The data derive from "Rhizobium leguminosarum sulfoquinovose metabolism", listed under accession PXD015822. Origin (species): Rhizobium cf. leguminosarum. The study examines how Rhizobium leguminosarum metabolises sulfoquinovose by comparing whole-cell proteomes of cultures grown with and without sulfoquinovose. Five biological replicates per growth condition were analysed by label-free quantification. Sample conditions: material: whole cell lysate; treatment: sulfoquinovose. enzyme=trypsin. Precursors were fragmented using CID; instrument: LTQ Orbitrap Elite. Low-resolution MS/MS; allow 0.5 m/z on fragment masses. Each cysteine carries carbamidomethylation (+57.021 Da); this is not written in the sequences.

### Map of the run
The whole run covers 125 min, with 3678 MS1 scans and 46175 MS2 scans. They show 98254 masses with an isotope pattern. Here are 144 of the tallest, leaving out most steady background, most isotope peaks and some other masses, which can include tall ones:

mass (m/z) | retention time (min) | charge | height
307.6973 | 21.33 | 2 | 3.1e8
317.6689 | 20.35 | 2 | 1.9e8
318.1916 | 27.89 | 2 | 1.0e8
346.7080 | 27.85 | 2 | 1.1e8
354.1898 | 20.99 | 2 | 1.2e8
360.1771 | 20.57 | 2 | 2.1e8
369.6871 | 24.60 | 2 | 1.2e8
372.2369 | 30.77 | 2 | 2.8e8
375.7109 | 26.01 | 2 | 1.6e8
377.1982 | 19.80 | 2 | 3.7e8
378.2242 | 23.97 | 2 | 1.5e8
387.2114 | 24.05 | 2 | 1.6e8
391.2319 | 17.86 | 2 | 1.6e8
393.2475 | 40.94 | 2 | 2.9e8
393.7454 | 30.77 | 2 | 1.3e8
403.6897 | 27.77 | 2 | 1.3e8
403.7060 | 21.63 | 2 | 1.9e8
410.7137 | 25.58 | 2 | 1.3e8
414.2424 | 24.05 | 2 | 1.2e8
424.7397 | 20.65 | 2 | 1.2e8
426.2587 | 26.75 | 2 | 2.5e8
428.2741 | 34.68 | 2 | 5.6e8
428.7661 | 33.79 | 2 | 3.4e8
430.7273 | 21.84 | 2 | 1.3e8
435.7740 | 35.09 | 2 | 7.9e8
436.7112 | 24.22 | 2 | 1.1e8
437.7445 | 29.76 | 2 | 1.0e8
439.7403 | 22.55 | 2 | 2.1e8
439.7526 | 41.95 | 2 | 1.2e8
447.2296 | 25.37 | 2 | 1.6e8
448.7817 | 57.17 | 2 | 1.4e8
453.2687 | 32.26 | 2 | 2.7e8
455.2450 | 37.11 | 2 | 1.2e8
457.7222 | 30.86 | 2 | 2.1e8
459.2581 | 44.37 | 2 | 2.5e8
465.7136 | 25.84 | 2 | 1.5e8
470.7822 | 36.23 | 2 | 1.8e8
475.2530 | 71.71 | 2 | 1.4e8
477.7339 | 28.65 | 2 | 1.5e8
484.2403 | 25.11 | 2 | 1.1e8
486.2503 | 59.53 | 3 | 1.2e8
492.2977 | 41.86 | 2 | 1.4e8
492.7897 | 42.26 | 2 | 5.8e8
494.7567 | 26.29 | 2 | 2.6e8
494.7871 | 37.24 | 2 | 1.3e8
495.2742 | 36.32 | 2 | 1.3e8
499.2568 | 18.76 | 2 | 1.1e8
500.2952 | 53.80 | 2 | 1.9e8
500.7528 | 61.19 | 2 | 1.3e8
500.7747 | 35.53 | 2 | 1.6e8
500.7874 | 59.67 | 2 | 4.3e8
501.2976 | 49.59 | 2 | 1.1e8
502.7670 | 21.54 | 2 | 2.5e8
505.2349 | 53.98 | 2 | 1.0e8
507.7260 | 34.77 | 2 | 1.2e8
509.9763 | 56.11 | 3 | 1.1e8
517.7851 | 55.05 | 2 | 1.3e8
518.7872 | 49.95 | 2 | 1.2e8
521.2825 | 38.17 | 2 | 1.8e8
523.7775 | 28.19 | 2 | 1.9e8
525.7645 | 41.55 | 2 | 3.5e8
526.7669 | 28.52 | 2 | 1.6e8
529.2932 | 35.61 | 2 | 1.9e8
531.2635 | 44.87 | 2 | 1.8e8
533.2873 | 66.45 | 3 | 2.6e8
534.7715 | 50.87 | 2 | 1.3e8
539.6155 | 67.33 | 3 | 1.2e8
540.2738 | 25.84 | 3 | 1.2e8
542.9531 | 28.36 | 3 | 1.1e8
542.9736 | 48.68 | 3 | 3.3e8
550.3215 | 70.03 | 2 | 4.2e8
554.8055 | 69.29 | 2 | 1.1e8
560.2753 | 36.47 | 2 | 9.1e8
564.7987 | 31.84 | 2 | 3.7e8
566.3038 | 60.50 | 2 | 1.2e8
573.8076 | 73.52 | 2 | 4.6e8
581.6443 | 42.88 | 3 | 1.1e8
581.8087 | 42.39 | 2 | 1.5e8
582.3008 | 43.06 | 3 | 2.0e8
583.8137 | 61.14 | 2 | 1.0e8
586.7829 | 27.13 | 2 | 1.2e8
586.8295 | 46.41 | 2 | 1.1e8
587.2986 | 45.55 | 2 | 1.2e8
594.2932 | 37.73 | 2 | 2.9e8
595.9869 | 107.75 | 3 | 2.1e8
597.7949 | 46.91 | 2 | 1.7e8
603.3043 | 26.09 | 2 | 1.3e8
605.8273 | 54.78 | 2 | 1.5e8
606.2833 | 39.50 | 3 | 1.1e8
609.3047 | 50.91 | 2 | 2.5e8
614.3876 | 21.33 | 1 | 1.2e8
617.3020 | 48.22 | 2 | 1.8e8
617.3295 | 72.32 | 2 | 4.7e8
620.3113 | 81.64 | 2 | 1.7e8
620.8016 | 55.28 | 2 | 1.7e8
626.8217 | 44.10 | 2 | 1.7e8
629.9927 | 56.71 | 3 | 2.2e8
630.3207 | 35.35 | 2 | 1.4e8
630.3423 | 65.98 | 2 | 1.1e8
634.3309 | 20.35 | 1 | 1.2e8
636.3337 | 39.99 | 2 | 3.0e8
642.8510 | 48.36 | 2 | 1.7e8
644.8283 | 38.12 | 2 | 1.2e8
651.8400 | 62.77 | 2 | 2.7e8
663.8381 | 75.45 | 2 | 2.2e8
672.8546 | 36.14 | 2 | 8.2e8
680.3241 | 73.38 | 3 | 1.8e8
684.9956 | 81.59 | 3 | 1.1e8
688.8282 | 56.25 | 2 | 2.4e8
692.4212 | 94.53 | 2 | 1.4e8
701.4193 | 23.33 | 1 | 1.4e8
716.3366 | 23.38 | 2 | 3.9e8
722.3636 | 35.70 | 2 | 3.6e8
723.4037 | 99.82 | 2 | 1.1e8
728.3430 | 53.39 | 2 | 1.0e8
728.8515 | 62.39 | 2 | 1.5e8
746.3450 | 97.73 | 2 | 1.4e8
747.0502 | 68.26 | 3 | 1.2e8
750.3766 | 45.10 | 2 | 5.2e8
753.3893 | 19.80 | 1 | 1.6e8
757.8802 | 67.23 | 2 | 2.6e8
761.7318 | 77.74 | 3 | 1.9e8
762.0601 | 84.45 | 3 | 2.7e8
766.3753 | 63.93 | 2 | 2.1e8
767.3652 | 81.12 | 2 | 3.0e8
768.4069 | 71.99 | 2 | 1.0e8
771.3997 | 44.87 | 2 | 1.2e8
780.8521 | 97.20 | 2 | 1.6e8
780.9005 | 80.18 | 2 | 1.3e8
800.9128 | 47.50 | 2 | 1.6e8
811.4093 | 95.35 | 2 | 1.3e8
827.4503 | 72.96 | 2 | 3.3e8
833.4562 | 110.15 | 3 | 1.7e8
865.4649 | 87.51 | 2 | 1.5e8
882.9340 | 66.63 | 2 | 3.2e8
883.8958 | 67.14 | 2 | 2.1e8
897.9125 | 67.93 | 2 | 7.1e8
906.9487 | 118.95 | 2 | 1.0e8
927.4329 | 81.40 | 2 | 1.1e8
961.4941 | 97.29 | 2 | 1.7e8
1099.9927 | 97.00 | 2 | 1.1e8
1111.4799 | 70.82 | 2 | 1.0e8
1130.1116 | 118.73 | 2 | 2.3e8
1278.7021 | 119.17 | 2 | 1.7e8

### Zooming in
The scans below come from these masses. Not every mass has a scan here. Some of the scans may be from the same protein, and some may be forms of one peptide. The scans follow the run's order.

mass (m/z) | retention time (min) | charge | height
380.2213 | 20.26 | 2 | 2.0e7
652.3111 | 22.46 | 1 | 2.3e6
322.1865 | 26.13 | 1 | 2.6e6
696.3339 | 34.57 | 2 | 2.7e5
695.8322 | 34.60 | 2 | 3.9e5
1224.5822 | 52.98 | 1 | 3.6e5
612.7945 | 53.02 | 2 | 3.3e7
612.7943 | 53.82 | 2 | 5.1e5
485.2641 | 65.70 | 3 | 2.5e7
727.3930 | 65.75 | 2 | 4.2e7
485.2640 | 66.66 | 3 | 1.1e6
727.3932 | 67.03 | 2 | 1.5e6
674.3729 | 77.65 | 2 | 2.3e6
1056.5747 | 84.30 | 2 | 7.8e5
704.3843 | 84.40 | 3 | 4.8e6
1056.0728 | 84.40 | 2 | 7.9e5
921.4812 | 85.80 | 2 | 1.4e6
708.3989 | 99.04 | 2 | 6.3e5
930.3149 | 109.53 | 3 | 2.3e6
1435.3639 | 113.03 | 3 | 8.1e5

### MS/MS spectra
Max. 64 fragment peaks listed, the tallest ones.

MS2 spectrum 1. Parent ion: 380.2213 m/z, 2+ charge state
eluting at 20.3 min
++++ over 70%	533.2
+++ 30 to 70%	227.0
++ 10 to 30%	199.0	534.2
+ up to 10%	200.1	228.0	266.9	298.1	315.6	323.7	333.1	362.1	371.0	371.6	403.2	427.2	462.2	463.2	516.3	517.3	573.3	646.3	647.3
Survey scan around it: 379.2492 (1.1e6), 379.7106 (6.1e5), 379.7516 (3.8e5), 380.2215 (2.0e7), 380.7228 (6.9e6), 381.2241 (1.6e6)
Assignment: ILAESAR
Estimated probability: 80%
Other contenders: IIAESAR (prob. 20%)
From: NAD(P)-binding protein (ELH90_35455, A0A7M3DJ47, Rhizobium leguminosarum)
Peak labels for the first candidate: y3 at 333.1, y4 at 462.2, y5 at 533.2, y6 at 646.3, b2 at 227.0, b3 at 298.1, b4 at 427.2, y5-NH3 at 516.3, a2 at 199.0, precursor-H2O²⁺ at 371.0, y4 isotope at 463.2, y5 isotope at 534.2, y6 isotope at 647.3

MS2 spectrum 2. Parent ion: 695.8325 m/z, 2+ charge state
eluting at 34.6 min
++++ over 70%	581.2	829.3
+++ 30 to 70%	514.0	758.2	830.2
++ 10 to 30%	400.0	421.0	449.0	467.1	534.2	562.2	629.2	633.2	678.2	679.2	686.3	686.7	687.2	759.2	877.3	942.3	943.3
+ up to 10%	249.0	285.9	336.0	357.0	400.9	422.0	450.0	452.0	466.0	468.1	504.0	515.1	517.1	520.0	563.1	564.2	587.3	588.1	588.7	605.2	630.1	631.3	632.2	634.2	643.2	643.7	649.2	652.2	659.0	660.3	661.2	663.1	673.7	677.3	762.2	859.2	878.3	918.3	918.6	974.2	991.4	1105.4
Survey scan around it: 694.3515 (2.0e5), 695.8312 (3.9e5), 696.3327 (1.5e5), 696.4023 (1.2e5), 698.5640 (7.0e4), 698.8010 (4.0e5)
Assignment: IGDYIAEDNPQR
Estimated probability: 99%
From: Type II toxin-antitoxin system RelE/ParE family toxin (HLI17_29180, A0A7Y2RAE4, Rhizobium laguerreae)
Peak labels: y3 at 400.0, y4 at 514.0, y5 at 629.2, y6 at 758.2, y7 at 829.3, y8 at 942.3, y9 at 1105.4, b4 at 449.0, b5 at 562.2, b6 at 633.2, b7 at 762.2, b8 at 877.3, b9 at 991.4, b8-H2O at 859.2, b9-NH3 at 974.2, a4 at 421.0, a5 at 534.2, a6 at 605.2, precursor-H2O²⁺ at 686.7, y3 isotope at 400.9, b4 isotope at 450.0, y4 isotope at 515.1, b5 isotope at 563.1, y5 isotope at 630.1, b6 isotope at 634.2, y6 isotope at 759.2, y7 isotope at 830.2, b8 isotope at 878.3, y8 isotope at 943.3

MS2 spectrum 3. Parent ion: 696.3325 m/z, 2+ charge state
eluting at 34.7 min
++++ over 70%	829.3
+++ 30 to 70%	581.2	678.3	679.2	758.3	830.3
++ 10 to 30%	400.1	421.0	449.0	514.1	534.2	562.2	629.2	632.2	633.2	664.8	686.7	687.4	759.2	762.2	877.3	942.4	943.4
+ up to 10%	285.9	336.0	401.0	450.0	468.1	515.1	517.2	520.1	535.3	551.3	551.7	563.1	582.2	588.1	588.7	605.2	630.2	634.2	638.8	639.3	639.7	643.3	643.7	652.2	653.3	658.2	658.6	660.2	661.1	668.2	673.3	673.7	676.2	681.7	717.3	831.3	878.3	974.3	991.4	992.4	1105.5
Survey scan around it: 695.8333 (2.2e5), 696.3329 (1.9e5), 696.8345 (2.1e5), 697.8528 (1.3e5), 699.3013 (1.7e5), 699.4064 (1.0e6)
Assignment: IGDYIAEDNPQR via the M+1 peak
Estimated probability: 99%
From: Type II toxin-antitoxin system RelE/ParE family toxin (HLI17_29180, A0A7Y2RAE4, Rhizobium laguerreae)
Peak labels: y3 at 400.1, y4 at 514.1, y5 at 629.2, y6 at 758.3, y7 at 829.3, y8 at 942.4, y9 at 1105.5, y11²⁺ at 639.3, b4 at 449.0, b5 at 562.2, b7 at 762.2, b8 at 877.3, b9 at 991.4, b9-NH3 at 974.3, a4 at 421.0, a5 at 534.2, a6 at 605.2, precursor-H2O²⁺ at 686.7, y3 isotope at 401.0, b4 isotope at 450.0, y4 isotope at 515.1, b5 isotope at 563.1, y5 isotope at 630.2, y6 isotope at 759.2, y7 isotope at 830.3, b8 isotope at 878.3, y8 isotope at 943.4

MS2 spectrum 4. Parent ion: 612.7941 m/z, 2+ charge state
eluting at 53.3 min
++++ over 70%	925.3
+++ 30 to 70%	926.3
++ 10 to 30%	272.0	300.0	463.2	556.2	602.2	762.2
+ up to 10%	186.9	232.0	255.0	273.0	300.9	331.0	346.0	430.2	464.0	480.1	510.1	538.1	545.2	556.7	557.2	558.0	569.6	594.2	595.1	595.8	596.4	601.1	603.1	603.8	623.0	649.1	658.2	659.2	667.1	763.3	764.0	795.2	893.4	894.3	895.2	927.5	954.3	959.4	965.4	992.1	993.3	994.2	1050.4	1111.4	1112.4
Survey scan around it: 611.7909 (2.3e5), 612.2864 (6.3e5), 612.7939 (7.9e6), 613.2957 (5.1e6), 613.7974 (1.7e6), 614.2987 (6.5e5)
Assignment: IWYCGDVVGR
Estimated probability: 99%
From: NAD(P)-binding protein (ELH90_35455, A0A7M3DJ47, Rhizobium leguminosarum)
Peak labels: y2 at 232.0, y3 at 331.0, y4 at 430.2, y5 at 545.2, y6 at 602.2, y7 at 762.2, y8 at 925.3, y9²⁺ at 556.2, b2 at 300.0, b3 at 463.2, b6 at 795.2, b7 at 894.3, b8 at 993.3, b9 at 1050.4, a2 at 272.0, precursor-H2O²⁺ at 603.8, b3 isotope at 464.0, y6 isotope at 603.1, y7 isotope at 763.3, b7 isotope at 895.2, y8 isotope at 926.3, b8 isotope at 994.2

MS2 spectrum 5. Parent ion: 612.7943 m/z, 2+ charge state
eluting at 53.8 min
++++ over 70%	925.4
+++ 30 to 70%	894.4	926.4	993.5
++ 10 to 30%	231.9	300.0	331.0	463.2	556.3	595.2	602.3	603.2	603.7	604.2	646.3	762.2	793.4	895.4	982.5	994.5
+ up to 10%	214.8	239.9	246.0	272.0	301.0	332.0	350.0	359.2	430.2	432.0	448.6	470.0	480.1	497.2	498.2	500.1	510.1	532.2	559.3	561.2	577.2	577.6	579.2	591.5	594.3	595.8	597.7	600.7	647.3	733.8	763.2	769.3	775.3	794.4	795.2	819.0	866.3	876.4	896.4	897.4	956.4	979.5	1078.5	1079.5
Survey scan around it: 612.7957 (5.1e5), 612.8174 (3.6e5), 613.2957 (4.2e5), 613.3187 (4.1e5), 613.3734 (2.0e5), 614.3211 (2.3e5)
The same precursor as scan 4. Shared peaks include that scan's b8, y2, y3, y4, y6, y7, y8 and y9²⁺.
Assignment: IWYCGDVVGR
Estimated probability: 99%
From: NAD(P)-binding protein (ELH90_35455, A0A7M3DJ47, Rhizobium leguminosarum)
Peak labels: y2 at 231.9, y3 at 331.0, y4 at 430.2, y6 at 602.3, y7 at 762.2, y8 at 925.4, y9²⁺ at 556.3, b2 at 300.0, b3 at 463.2, b7 at 894.4, b8 at 993.5, b7-H2O at 876.4, a2 at 272.0, a4 at 595.2, a7 at 866.3, precursor-H2O²⁺ at 603.7, y7 isotope at 763.2, b7 isotope at 895.4, y8 isotope at 926.4, b8 isotope at 994.5

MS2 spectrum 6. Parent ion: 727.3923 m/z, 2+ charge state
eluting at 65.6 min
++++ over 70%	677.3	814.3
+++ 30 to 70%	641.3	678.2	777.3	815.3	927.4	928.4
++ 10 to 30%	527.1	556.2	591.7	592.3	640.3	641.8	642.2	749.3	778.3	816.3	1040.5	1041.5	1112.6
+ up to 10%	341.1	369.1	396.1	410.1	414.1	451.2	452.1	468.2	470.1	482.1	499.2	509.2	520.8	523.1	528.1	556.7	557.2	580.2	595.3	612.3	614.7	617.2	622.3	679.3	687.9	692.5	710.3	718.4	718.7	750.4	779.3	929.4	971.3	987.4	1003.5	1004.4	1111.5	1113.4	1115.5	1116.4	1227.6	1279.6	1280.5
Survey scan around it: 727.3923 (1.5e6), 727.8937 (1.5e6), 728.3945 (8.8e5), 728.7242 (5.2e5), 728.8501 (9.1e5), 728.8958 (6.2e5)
Assignment: GDVAALLHPELYR
Estimated probability: 99%
From: NAD(P)-binding protein (ELH90_35455, A0A7M3DJ47, Rhizobium leguminosarum)
Peak labels: y3 at 451.2, y4 at 580.2, y5 at 677.3, y6 at 814.3, y7 at 927.4, y8 at 1040.5, y8²⁺ at 520.8, y9 at 1111.5, y9²⁺ at 556.2, y10²⁺ at 591.7, y11²⁺ at 641.3, b5 at 414.1, b6 at 527.1, b7 at 640.3, b8 at 777.3, b10 at 1003.5, b12 at 1279.6, b5-H2O at 396.1, b6-H2O at 509.2, b7-H2O at 622.3, a6 at 499.2, a7 at 612.3, a8 at 749.3, precursor-H2O²⁺ at 718.4, b6 isotope at 528.1, y5 isotope at 678.2, b8 isotope at 778.3, y6 isotope at 815.3, y7 isotope at 928.4, y8 isotope at 1041.5, b12 isotope at 1280.5

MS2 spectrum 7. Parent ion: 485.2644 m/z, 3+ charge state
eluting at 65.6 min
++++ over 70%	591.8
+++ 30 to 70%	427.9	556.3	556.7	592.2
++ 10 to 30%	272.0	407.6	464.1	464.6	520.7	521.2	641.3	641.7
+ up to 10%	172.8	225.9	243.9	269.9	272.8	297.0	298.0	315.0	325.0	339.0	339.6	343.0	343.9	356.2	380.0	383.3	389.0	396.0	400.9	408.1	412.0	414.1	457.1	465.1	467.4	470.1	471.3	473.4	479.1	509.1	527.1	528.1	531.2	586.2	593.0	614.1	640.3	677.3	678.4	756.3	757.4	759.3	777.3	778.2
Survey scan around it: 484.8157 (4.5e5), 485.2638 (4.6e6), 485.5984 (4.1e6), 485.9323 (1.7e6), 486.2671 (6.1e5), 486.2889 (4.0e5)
Same neutral mass as scan 6, in a different charge state and at about the same time. The peaks in common include that scan's b5, b6, b8, y5, y8²⁺, y9²⁺, y10²⁺ and y11²⁺.
Assignment: GDVAALLHPELYR
Estimated probability: 99%
From: NAD(P)-binding protein (ELH90_35455, A0A7M3DJ47, Rhizobium leguminosarum)
Peak labels: y5 at 677.3, y5²⁺ at 339.0, y6²⁺ at 407.6, y7²⁺ at 464.1, y8²⁺ at 520.7, y9²⁺ at 556.3, y10²⁺ at 591.8, y11²⁺ at 641.3, y11³⁺ at 427.9, b3 at 272.0, b4 at 343.0, b5 at 414.1, b6 at 527.1, b8 at 777.3, b4-H2O at 325.0, b5-H2O at 396.0, b6 isotope at 528.1, b8 isotope at 778.2

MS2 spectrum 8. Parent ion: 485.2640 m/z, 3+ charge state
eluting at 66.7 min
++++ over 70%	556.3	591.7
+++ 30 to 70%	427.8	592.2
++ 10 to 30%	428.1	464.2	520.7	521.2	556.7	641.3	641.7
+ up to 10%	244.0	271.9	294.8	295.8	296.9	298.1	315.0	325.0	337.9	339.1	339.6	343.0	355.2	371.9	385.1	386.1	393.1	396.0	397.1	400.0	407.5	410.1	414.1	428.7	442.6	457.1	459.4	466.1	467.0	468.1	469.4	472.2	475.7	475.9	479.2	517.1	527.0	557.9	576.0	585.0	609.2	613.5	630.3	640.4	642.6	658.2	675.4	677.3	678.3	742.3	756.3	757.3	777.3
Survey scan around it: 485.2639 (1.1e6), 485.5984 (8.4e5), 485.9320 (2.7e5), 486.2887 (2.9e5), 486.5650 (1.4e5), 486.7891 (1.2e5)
Same neutral mass as scan 6, in a different charge state. Shared peaks include that scan's b5, b8, y5, y8²⁺, y9²⁺, y10²⁺ and y11²⁺.
Assignment: GDVAALLHPELYR
Estimated probability: 99%
From: NAD(P)-binding protein (ELH90_35455, A0A7M3DJ47, Rhizobium leguminosarum)
Peak labels: y5 at 677.3, y5²⁺ at 339.1, y6²⁺ at 407.5, y7²⁺ at 464.2, y8²⁺ at 520.7, y9²⁺ at 556.3, y10²⁺ at 591.7, y11²⁺ at 641.3, y11³⁺ at 427.8, b3 at 271.9, b4 at 343.0, b5 at 414.1, b8 at 777.3, b4-H2O at 325.0, a4 at 315.0, y5 isotope at 678.3

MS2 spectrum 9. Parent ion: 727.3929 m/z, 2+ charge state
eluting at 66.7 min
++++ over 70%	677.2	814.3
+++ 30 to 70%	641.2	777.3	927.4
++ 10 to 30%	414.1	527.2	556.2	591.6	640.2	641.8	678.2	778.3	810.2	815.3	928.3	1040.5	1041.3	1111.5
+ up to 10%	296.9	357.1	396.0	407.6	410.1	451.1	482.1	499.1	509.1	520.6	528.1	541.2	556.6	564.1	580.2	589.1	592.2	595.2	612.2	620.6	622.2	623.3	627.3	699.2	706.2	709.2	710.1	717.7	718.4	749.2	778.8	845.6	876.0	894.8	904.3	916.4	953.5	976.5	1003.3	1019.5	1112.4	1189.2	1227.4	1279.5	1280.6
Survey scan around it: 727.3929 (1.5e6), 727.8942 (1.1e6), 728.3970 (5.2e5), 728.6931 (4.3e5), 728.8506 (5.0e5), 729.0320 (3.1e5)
Same neutral mass as scan 7, in a different charge state. The peaks in common include that scan's b5, b6, b8, y5, y6²⁺, y9²⁺, y10²⁺ and y11²⁺.
Assignment: GDVAALLHPELYR
Estimated probability: 99%
From: NAD(P)-binding protein (ELH90_35455, A0A7M3DJ47, Rhizobium leguminosarum)
Peak labels: y3 at 451.1, y4 at 580.2, y5 at 677.2, y6 at 814.3, y6²⁺ at 407.6, y7 at 927.4, y8 at 1040.5, y9 at 1111.5, y9²⁺ at 556.2, y10²⁺ at 591.6, y11²⁺ at 641.2, b5 at 414.1, b6 at 527.2, b7 at 640.2, b8 at 777.3, b10 at 1003.3, b12 at 1279.5, b5-H2O at 396.0, b6-H2O at 509.1, b7-H2O at 622.2, a7 at 612.2, a8 at 749.2, precursor-H2O²⁺ at 718.4, b6 isotope at 528.1, y5 isotope at 678.2, b8 isotope at 778.3, y6 isotope at 815.3, y7 isotope at 928.3, y8 isotope at 1041.3, y9 isotope at 1112.4, b12 isotope at 1280.6

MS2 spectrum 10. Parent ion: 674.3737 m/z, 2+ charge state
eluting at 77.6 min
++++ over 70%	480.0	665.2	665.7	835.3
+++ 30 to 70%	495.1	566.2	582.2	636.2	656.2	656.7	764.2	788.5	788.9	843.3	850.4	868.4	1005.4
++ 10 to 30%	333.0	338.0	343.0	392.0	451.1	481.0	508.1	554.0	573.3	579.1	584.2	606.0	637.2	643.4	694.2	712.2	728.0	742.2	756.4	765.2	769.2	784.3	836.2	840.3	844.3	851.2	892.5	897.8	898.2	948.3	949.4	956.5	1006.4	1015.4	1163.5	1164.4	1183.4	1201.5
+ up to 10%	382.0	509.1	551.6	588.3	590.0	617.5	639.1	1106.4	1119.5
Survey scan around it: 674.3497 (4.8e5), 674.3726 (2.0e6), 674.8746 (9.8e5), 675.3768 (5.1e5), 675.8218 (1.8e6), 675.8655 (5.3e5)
Assignment: ALGTGIAQGVFWK
Estimated probability: 99%
From: Holo-[acyl-carrier-protein] synthase (acpS, B5ZW71, Rhizobium leguminosarum)
Peak labels: y2 at 333.0, y3 at 480.0, y4 at 579.1, y5 at 636.2, y6 at 764.2, y7 at 835.3, y8 at 948.3, y9 at 1005.4, y10 at 1106.4, y11 at 1163.5, y11²⁺ at 582.2, b4 at 343.0, b7 at 584.2, b8 at 712.2, b9 at 769.2, b10 at 868.4, b11 at 1015.4, b12 at 1201.5, b5-H2O at 382.0, b6-H2O at 495.1, b7-H2O at 566.2, b8-H2O at 694.2, b12-H2O at 1183.4, a10 at 840.3, precursor-H2O²⁺ at 665.2, y3 isotope at 481.0, y5 isotope at 637.2, y6 isotope at 765.2, y7 isotope at 836.2, y8 isotope at 949.4, y9 isotope at 1006.4, y11 isotope at 1164.4

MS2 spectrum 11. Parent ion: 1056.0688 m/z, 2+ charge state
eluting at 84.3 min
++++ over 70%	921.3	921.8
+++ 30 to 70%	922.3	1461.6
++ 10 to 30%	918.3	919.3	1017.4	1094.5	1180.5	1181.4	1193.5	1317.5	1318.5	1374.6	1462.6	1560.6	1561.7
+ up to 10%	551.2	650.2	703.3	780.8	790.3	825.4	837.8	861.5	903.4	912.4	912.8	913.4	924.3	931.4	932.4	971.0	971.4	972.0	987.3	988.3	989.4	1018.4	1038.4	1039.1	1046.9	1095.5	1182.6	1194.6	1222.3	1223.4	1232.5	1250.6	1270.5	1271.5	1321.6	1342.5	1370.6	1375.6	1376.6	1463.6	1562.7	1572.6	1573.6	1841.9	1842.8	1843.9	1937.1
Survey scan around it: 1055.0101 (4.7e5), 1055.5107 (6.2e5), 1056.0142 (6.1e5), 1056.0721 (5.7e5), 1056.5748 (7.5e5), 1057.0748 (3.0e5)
Assignment: GLVPALVSGHYVGASIAACLR
Estimated probability: 99%
From: NAD(P)-binding protein (ELH90_35455, A0A7M3DJ47, Rhizobium leguminosarum)
Peak labels: y6 at 703.3, y7 at 790.3, y8 at 861.5, y9 at 918.3, y10 at 1017.4, y11 at 1180.5, y12 at 1317.5, y13 at 1374.6, y14 at 1461.6, y15 at 1560.6, y15²⁺ at 780.8, y18 at 1841.9, y18²⁺ at 921.8, y19²⁺ at 971.4, b6 at 551.2, b10 at 931.4, b11 at 1094.5, b12 at 1193.5, b13 at 1250.6, b14 at 1321.6, b10-H2O at 913.4, b13-H2O at 1232.5, precursor-H2O²⁺ at 1046.9, y9 isotope at 919.3, b10 isotope at 932.4, y10 isotope at 1018.4, b11 isotope at 1095.5, y11 isotope at 1181.4, b12 isotope at 1194.6, y12 isotope at 1318.5, y13 isotope at 1375.6, y14 isotope at 1462.6, y15 isotope at 1561.7, y18 isotope at 1842.8

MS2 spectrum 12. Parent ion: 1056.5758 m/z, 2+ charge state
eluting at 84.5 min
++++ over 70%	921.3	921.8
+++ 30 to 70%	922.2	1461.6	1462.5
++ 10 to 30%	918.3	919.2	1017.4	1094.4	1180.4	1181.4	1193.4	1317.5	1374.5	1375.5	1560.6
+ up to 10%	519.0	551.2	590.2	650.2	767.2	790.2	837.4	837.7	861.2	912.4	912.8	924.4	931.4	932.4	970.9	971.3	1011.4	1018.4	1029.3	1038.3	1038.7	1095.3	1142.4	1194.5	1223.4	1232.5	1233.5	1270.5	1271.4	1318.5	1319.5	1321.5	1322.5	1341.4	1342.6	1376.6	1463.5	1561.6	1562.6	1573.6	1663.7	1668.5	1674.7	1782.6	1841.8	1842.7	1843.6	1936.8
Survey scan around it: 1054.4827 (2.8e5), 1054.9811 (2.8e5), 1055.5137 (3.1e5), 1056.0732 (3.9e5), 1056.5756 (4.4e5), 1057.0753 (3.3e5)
Assignment: GLVPALVSGHYVGASIAACLR via the M+1 peak
Estimated probability: 99%
From: NAD(P)-binding protein (ELH90_35455, A0A7M3DJ47, Rhizobium leguminosarum)
Peak labels: y4 at 519.0, y5 at 590.2, y7 at 790.2, y8 at 861.2, y9 at 918.3, y10 at 1017.4, y11 at 1180.4, y12 at 1317.5, y13 at 1374.5, y14 at 1461.6, y15 at 1560.6, y16²⁺ at 837.4, y18 at 1841.8, y18²⁺ at 921.8, y19²⁺ at 971.3, b6 at 551.2, b10 at 931.4, b11 at 1094.4, b12 at 1193.4, b14 at 1321.5, b18 at 1663.7, b20 at 1936.8, b13-H2O at 1232.5, y9 isotope at 919.2, b10 isotope at 932.4, y10 isotope at 1018.4, b11 isotope at 1095.3, y11 isotope at 1181.4, b12 isotope at 1194.5, y12 isotope at 1318.5, b14 isotope at 1322.5, y13 isotope at 1375.5, y14 isotope at 1462.5, y15 isotope at 1561.6, y18 isotope at 1842.7

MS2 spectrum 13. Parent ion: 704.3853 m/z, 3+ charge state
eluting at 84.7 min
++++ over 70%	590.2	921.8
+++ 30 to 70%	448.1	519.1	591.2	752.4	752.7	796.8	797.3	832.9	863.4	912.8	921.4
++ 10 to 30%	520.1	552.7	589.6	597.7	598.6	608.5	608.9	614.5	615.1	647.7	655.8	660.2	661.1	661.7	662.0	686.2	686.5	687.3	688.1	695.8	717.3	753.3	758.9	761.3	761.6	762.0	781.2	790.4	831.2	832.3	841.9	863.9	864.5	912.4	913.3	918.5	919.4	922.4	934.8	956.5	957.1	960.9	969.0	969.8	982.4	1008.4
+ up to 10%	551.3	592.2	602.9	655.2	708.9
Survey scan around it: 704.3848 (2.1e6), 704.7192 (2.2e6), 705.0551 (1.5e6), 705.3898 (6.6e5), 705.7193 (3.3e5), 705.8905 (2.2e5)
Same neutral mass as scan 11, at another charge and at about the same time. Recurring here: that scan's b6, y7, y9 and y18²⁺.
Assignment: GLVPALVSGHYVGASIAACLR
Estimated probability: 99%
From: NAD(P)-binding protein (ELH90_35455, A0A7M3DJ47, Rhizobium leguminosarum)
Peak labels: y3 at 448.1, y4 at 519.1, y5 at 590.2, y7 at 790.4, y9 at 918.5, y18²⁺ at 921.8, b6 at 551.3, b16²⁺ at 761.3, b17²⁺ at 797.3, b18²⁺ at 832.9, b19²⁺ at 912.8, b20²⁺ at 969.0, b16-H2O²⁺ at 752.4, y5 isotope at 591.2, y9 isotope at 919.4

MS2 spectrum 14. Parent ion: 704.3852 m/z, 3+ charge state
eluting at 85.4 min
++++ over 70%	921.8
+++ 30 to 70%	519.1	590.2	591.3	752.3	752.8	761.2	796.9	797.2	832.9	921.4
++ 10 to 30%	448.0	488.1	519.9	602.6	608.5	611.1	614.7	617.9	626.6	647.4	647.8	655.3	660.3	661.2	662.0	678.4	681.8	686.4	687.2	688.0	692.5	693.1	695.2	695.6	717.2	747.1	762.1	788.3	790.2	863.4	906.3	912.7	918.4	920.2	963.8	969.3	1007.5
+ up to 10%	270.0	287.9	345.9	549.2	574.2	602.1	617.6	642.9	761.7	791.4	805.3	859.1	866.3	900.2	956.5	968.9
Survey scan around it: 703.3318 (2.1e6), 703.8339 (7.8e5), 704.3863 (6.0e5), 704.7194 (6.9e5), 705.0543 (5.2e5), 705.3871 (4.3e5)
Same precursor as scan 13. The peaks in common include scan 13's b18²⁺, b20²⁺, y3, y4, y5, y7, y9 and y18²⁺.
Assignment: GLVPALVSGHYVGASIAACLR
Estimated probability: 99%
From: NAD(P)-binding protein (ELH90_35455, A0A7M3DJ47, Rhizobium leguminosarum)
Peak labels: y2 at 287.9, y3 at 448.0, y4 at 519.1, y5 at 590.2, y7 at 790.2, y9 at 918.4, y18²⁺ at 921.8, b3 at 270.0, b16²⁺ at 761.2, b17²⁺ at 797.2, b18²⁺ at 832.9, b20²⁺ at 968.9, b16-H2O²⁺ at 752.3, y4 isotope at 519.9

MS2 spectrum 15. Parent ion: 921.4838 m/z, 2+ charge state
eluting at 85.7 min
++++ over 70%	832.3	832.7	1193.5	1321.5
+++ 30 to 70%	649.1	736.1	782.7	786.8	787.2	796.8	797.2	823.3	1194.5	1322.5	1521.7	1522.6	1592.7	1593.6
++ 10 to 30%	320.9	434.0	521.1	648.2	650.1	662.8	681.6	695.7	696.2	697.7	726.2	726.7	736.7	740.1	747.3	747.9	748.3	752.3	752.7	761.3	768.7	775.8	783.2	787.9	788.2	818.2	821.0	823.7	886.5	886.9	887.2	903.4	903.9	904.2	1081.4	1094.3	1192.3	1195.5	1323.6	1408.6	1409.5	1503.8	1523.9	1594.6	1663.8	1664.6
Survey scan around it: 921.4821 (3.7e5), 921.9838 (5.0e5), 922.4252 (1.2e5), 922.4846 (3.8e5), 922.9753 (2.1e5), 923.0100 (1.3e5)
Relative to scan 11, the neutral mass is about 269.17 Da lighter. Recurring here: that scan's b11, b12 and b14. Moved by the same mass: scan 11's y6 to 434.0 (y4 here), y7 to 521.1 (y5 here), y9 to 649.1 (y7 here), y10 to 748.3 (y8 here), y14 to 1192.3 (y12 here).
Assignment: GLVPALVSGHYVGASIAAC
Estimated probability: 99%
From: NAD(P)-binding protein (ELH90_35455, A0A7M3DJ47, Rhizobium leguminosarum)
Peak labels: y3 at 320.9, y4 at 434.0, y5 at 521.1, y7 at 649.1, y8 at 748.3, y12 at 1192.3, y16²⁺ at 786.8, b11 at 1094.3, b12 at 1193.5, b14 at 1321.5, b15 at 1408.6, b16 at 1521.7, b16²⁺ at 761.3, b17 at 1592.7, b17²⁺ at 796.8, b18 at 1663.8, b18²⁺ at 832.3, a10 at 903.4, y7 isotope at 650.1, b12 isotope at 1194.5, b14 isotope at 1322.5, b15 isotope at 1409.5, b16 isotope at 1522.6, b17 isotope at 1593.6, b18 isotope at 1664.6

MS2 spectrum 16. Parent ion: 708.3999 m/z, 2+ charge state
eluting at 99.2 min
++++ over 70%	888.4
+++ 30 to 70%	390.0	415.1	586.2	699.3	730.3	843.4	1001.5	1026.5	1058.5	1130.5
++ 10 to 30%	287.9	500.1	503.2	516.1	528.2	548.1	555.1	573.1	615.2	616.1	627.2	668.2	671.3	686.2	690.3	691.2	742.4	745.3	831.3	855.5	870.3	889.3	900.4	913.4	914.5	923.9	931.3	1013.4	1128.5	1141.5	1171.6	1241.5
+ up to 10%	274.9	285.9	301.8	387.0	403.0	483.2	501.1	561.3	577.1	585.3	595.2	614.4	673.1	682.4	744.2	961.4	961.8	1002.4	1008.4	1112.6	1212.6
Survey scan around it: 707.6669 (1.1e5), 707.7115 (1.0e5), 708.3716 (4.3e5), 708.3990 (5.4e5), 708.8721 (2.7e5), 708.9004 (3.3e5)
Assignment: MIIGIGSDLIDIR
Estimated probability: 99%
From: Holo-[acyl-carrier-protein] synthase (acpS, B5ZW71, Rhizobium leguminosarum)
Peak labels: y3 at 403.0, y4 at 516.1, y6 at 744.2, y7 at 831.3, y8 at 888.4, y9 at 1001.5, y10 at 1058.5, y11 at 1171.6, y11²⁺ at 586.2, b4 at 415.1, b5 at 528.2, b6 at 585.3, b9 at 900.4, b10 at 1013.4, b11 at 1128.5, b12 at 1241.5, y8-H2O at 870.3, a4 at 387.0, precursor-H2O²⁺ at 699.3, y8 isotope at 889.3, y9 isotope at 1002.4

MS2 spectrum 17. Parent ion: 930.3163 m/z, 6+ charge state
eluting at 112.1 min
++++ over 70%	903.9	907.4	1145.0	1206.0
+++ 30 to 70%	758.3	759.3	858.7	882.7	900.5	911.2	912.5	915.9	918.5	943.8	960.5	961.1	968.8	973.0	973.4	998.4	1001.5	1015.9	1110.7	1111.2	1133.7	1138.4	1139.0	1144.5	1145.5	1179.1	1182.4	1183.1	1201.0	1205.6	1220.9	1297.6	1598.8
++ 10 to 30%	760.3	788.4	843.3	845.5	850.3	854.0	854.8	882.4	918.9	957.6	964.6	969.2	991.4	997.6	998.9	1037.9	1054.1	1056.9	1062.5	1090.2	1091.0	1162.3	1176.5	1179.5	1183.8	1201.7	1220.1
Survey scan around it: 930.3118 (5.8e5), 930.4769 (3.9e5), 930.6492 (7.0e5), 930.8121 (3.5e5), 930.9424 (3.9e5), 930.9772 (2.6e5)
Assignment: no reliable match

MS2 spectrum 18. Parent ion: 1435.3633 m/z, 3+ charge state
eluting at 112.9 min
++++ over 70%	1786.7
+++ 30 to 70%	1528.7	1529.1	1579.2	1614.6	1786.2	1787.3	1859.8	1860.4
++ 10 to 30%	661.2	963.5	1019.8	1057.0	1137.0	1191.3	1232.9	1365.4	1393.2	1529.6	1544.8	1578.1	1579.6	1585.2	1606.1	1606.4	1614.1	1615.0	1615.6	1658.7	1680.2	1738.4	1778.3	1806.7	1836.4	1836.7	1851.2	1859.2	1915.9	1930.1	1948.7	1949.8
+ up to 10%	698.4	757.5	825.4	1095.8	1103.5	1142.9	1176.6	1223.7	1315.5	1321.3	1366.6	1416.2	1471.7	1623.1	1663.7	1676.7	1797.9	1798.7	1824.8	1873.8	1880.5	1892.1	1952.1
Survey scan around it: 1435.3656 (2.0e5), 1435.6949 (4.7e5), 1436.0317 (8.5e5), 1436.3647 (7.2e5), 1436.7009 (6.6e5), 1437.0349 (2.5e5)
Assignment: MLITQFPDMATPETVCIFPSVEGVGAFPTVDAALQNHSGR
Estimated probability: 90%
From: NAD(P)-binding protein (ELH90_35455, A0A7M3DJ47, Rhizobium leguminosarum)
Peak labels: y6 at 698.4, y19²⁺ at 963.5, y21²⁺ at 1057.0, y25²⁺ at 1315.5, y29²⁺ at 1528.7, y30²⁺ at 1579.2, y31²⁺ at 1614.6, y32²⁺ at 1680.2, y34²⁺ at 1786.2, y34³⁺ at 1191.3, y35²⁺ at 1859.8, b31²⁺ at 1676.7, b15-NH3 at 1658.7, b33-H2O²⁺ at 1738.4, b36-H2O²⁺ at 1915.9

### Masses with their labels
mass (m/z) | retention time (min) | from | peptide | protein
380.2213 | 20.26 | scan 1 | ILAESAR (I or L uncertain) | NAD(P)-binding protein (A0A7M3DJ47)
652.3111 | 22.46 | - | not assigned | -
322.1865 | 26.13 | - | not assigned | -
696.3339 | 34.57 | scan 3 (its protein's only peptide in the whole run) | IGDYIAEDNPQR via the M+1 peak | Type II toxin-antitoxin system RelE/ParE family toxin (A0A7Y2RAE4) (rests on one peptide)
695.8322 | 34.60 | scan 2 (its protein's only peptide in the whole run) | IGDYIAEDNPQR | Type II toxin-antitoxin system RelE/ParE family toxin (A0A7Y2RAE4) (rests on one peptide)
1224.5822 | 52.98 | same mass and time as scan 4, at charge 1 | IWYCGDVVGR | NAD(P)-binding protein (A0A7M3DJ47)
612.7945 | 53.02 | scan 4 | IWYCGDVVGR | NAD(P)-binding protein (A0A7M3DJ47)
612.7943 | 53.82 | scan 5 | IWYCGDVVGR | NAD(P)-binding protein (A0A7M3DJ47)
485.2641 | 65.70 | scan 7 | GDVAALLHPELYR | NAD(P)-binding protein (A0A7M3DJ47)
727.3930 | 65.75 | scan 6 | GDVAALLHPELYR | NAD(P)-binding protein (A0A7M3DJ47)
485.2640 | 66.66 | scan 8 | GDVAALLHPELYR | NAD(P)-binding protein (A0A7M3DJ47)
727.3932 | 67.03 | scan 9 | GDVAALLHPELYR | NAD(P)-binding protein (A0A7M3DJ47)
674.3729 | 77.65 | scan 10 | ALGTGIAQGVFWK | acpS
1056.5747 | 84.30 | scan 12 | GLVPALVSGHYVGASIAACLR via the M+1 peak | NAD(P)-binding protein (A0A7M3DJ47)
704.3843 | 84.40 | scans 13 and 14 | GLVPALVSGHYVGASIAACLR | NAD(P)-binding protein (A0A7M3DJ47)
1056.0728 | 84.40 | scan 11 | GLVPALVSGHYVGASIAACLR | NAD(P)-binding protein (A0A7M3DJ47)
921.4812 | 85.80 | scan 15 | GLVPALVSGHYVGASIAAC | NAD(P)-binding protein (A0A7M3DJ47)
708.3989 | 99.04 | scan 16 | MIIGIGSDLIDIR | acpS
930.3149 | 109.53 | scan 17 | not assigned | -
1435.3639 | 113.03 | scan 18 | MLITQFPDMATPETVCIFPSVEGVGAFPTVDAALQNHSGR | NAD(P)-binding protein (A0A7M3DJ47)

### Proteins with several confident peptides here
- Scans 1, 4, 5, 6, 7, 8, 9, 11, 12, 13, 14, 15 and 18: 6 peptides of NAD(P)-binding protein (ELH90_35455, A0A7M3DJ47, Rhizobium leguminosarum). These scans cover residues 345-414 and 417-437 of its 453 residues.
- Scans 10 and 16: 2 peptides of Holo-[acyl-carrier-protein] synthase (acpS, B5ZW71, Rhizobium leguminosarum). These scans cover residues 1-13 and 62-74 of its 134 residues.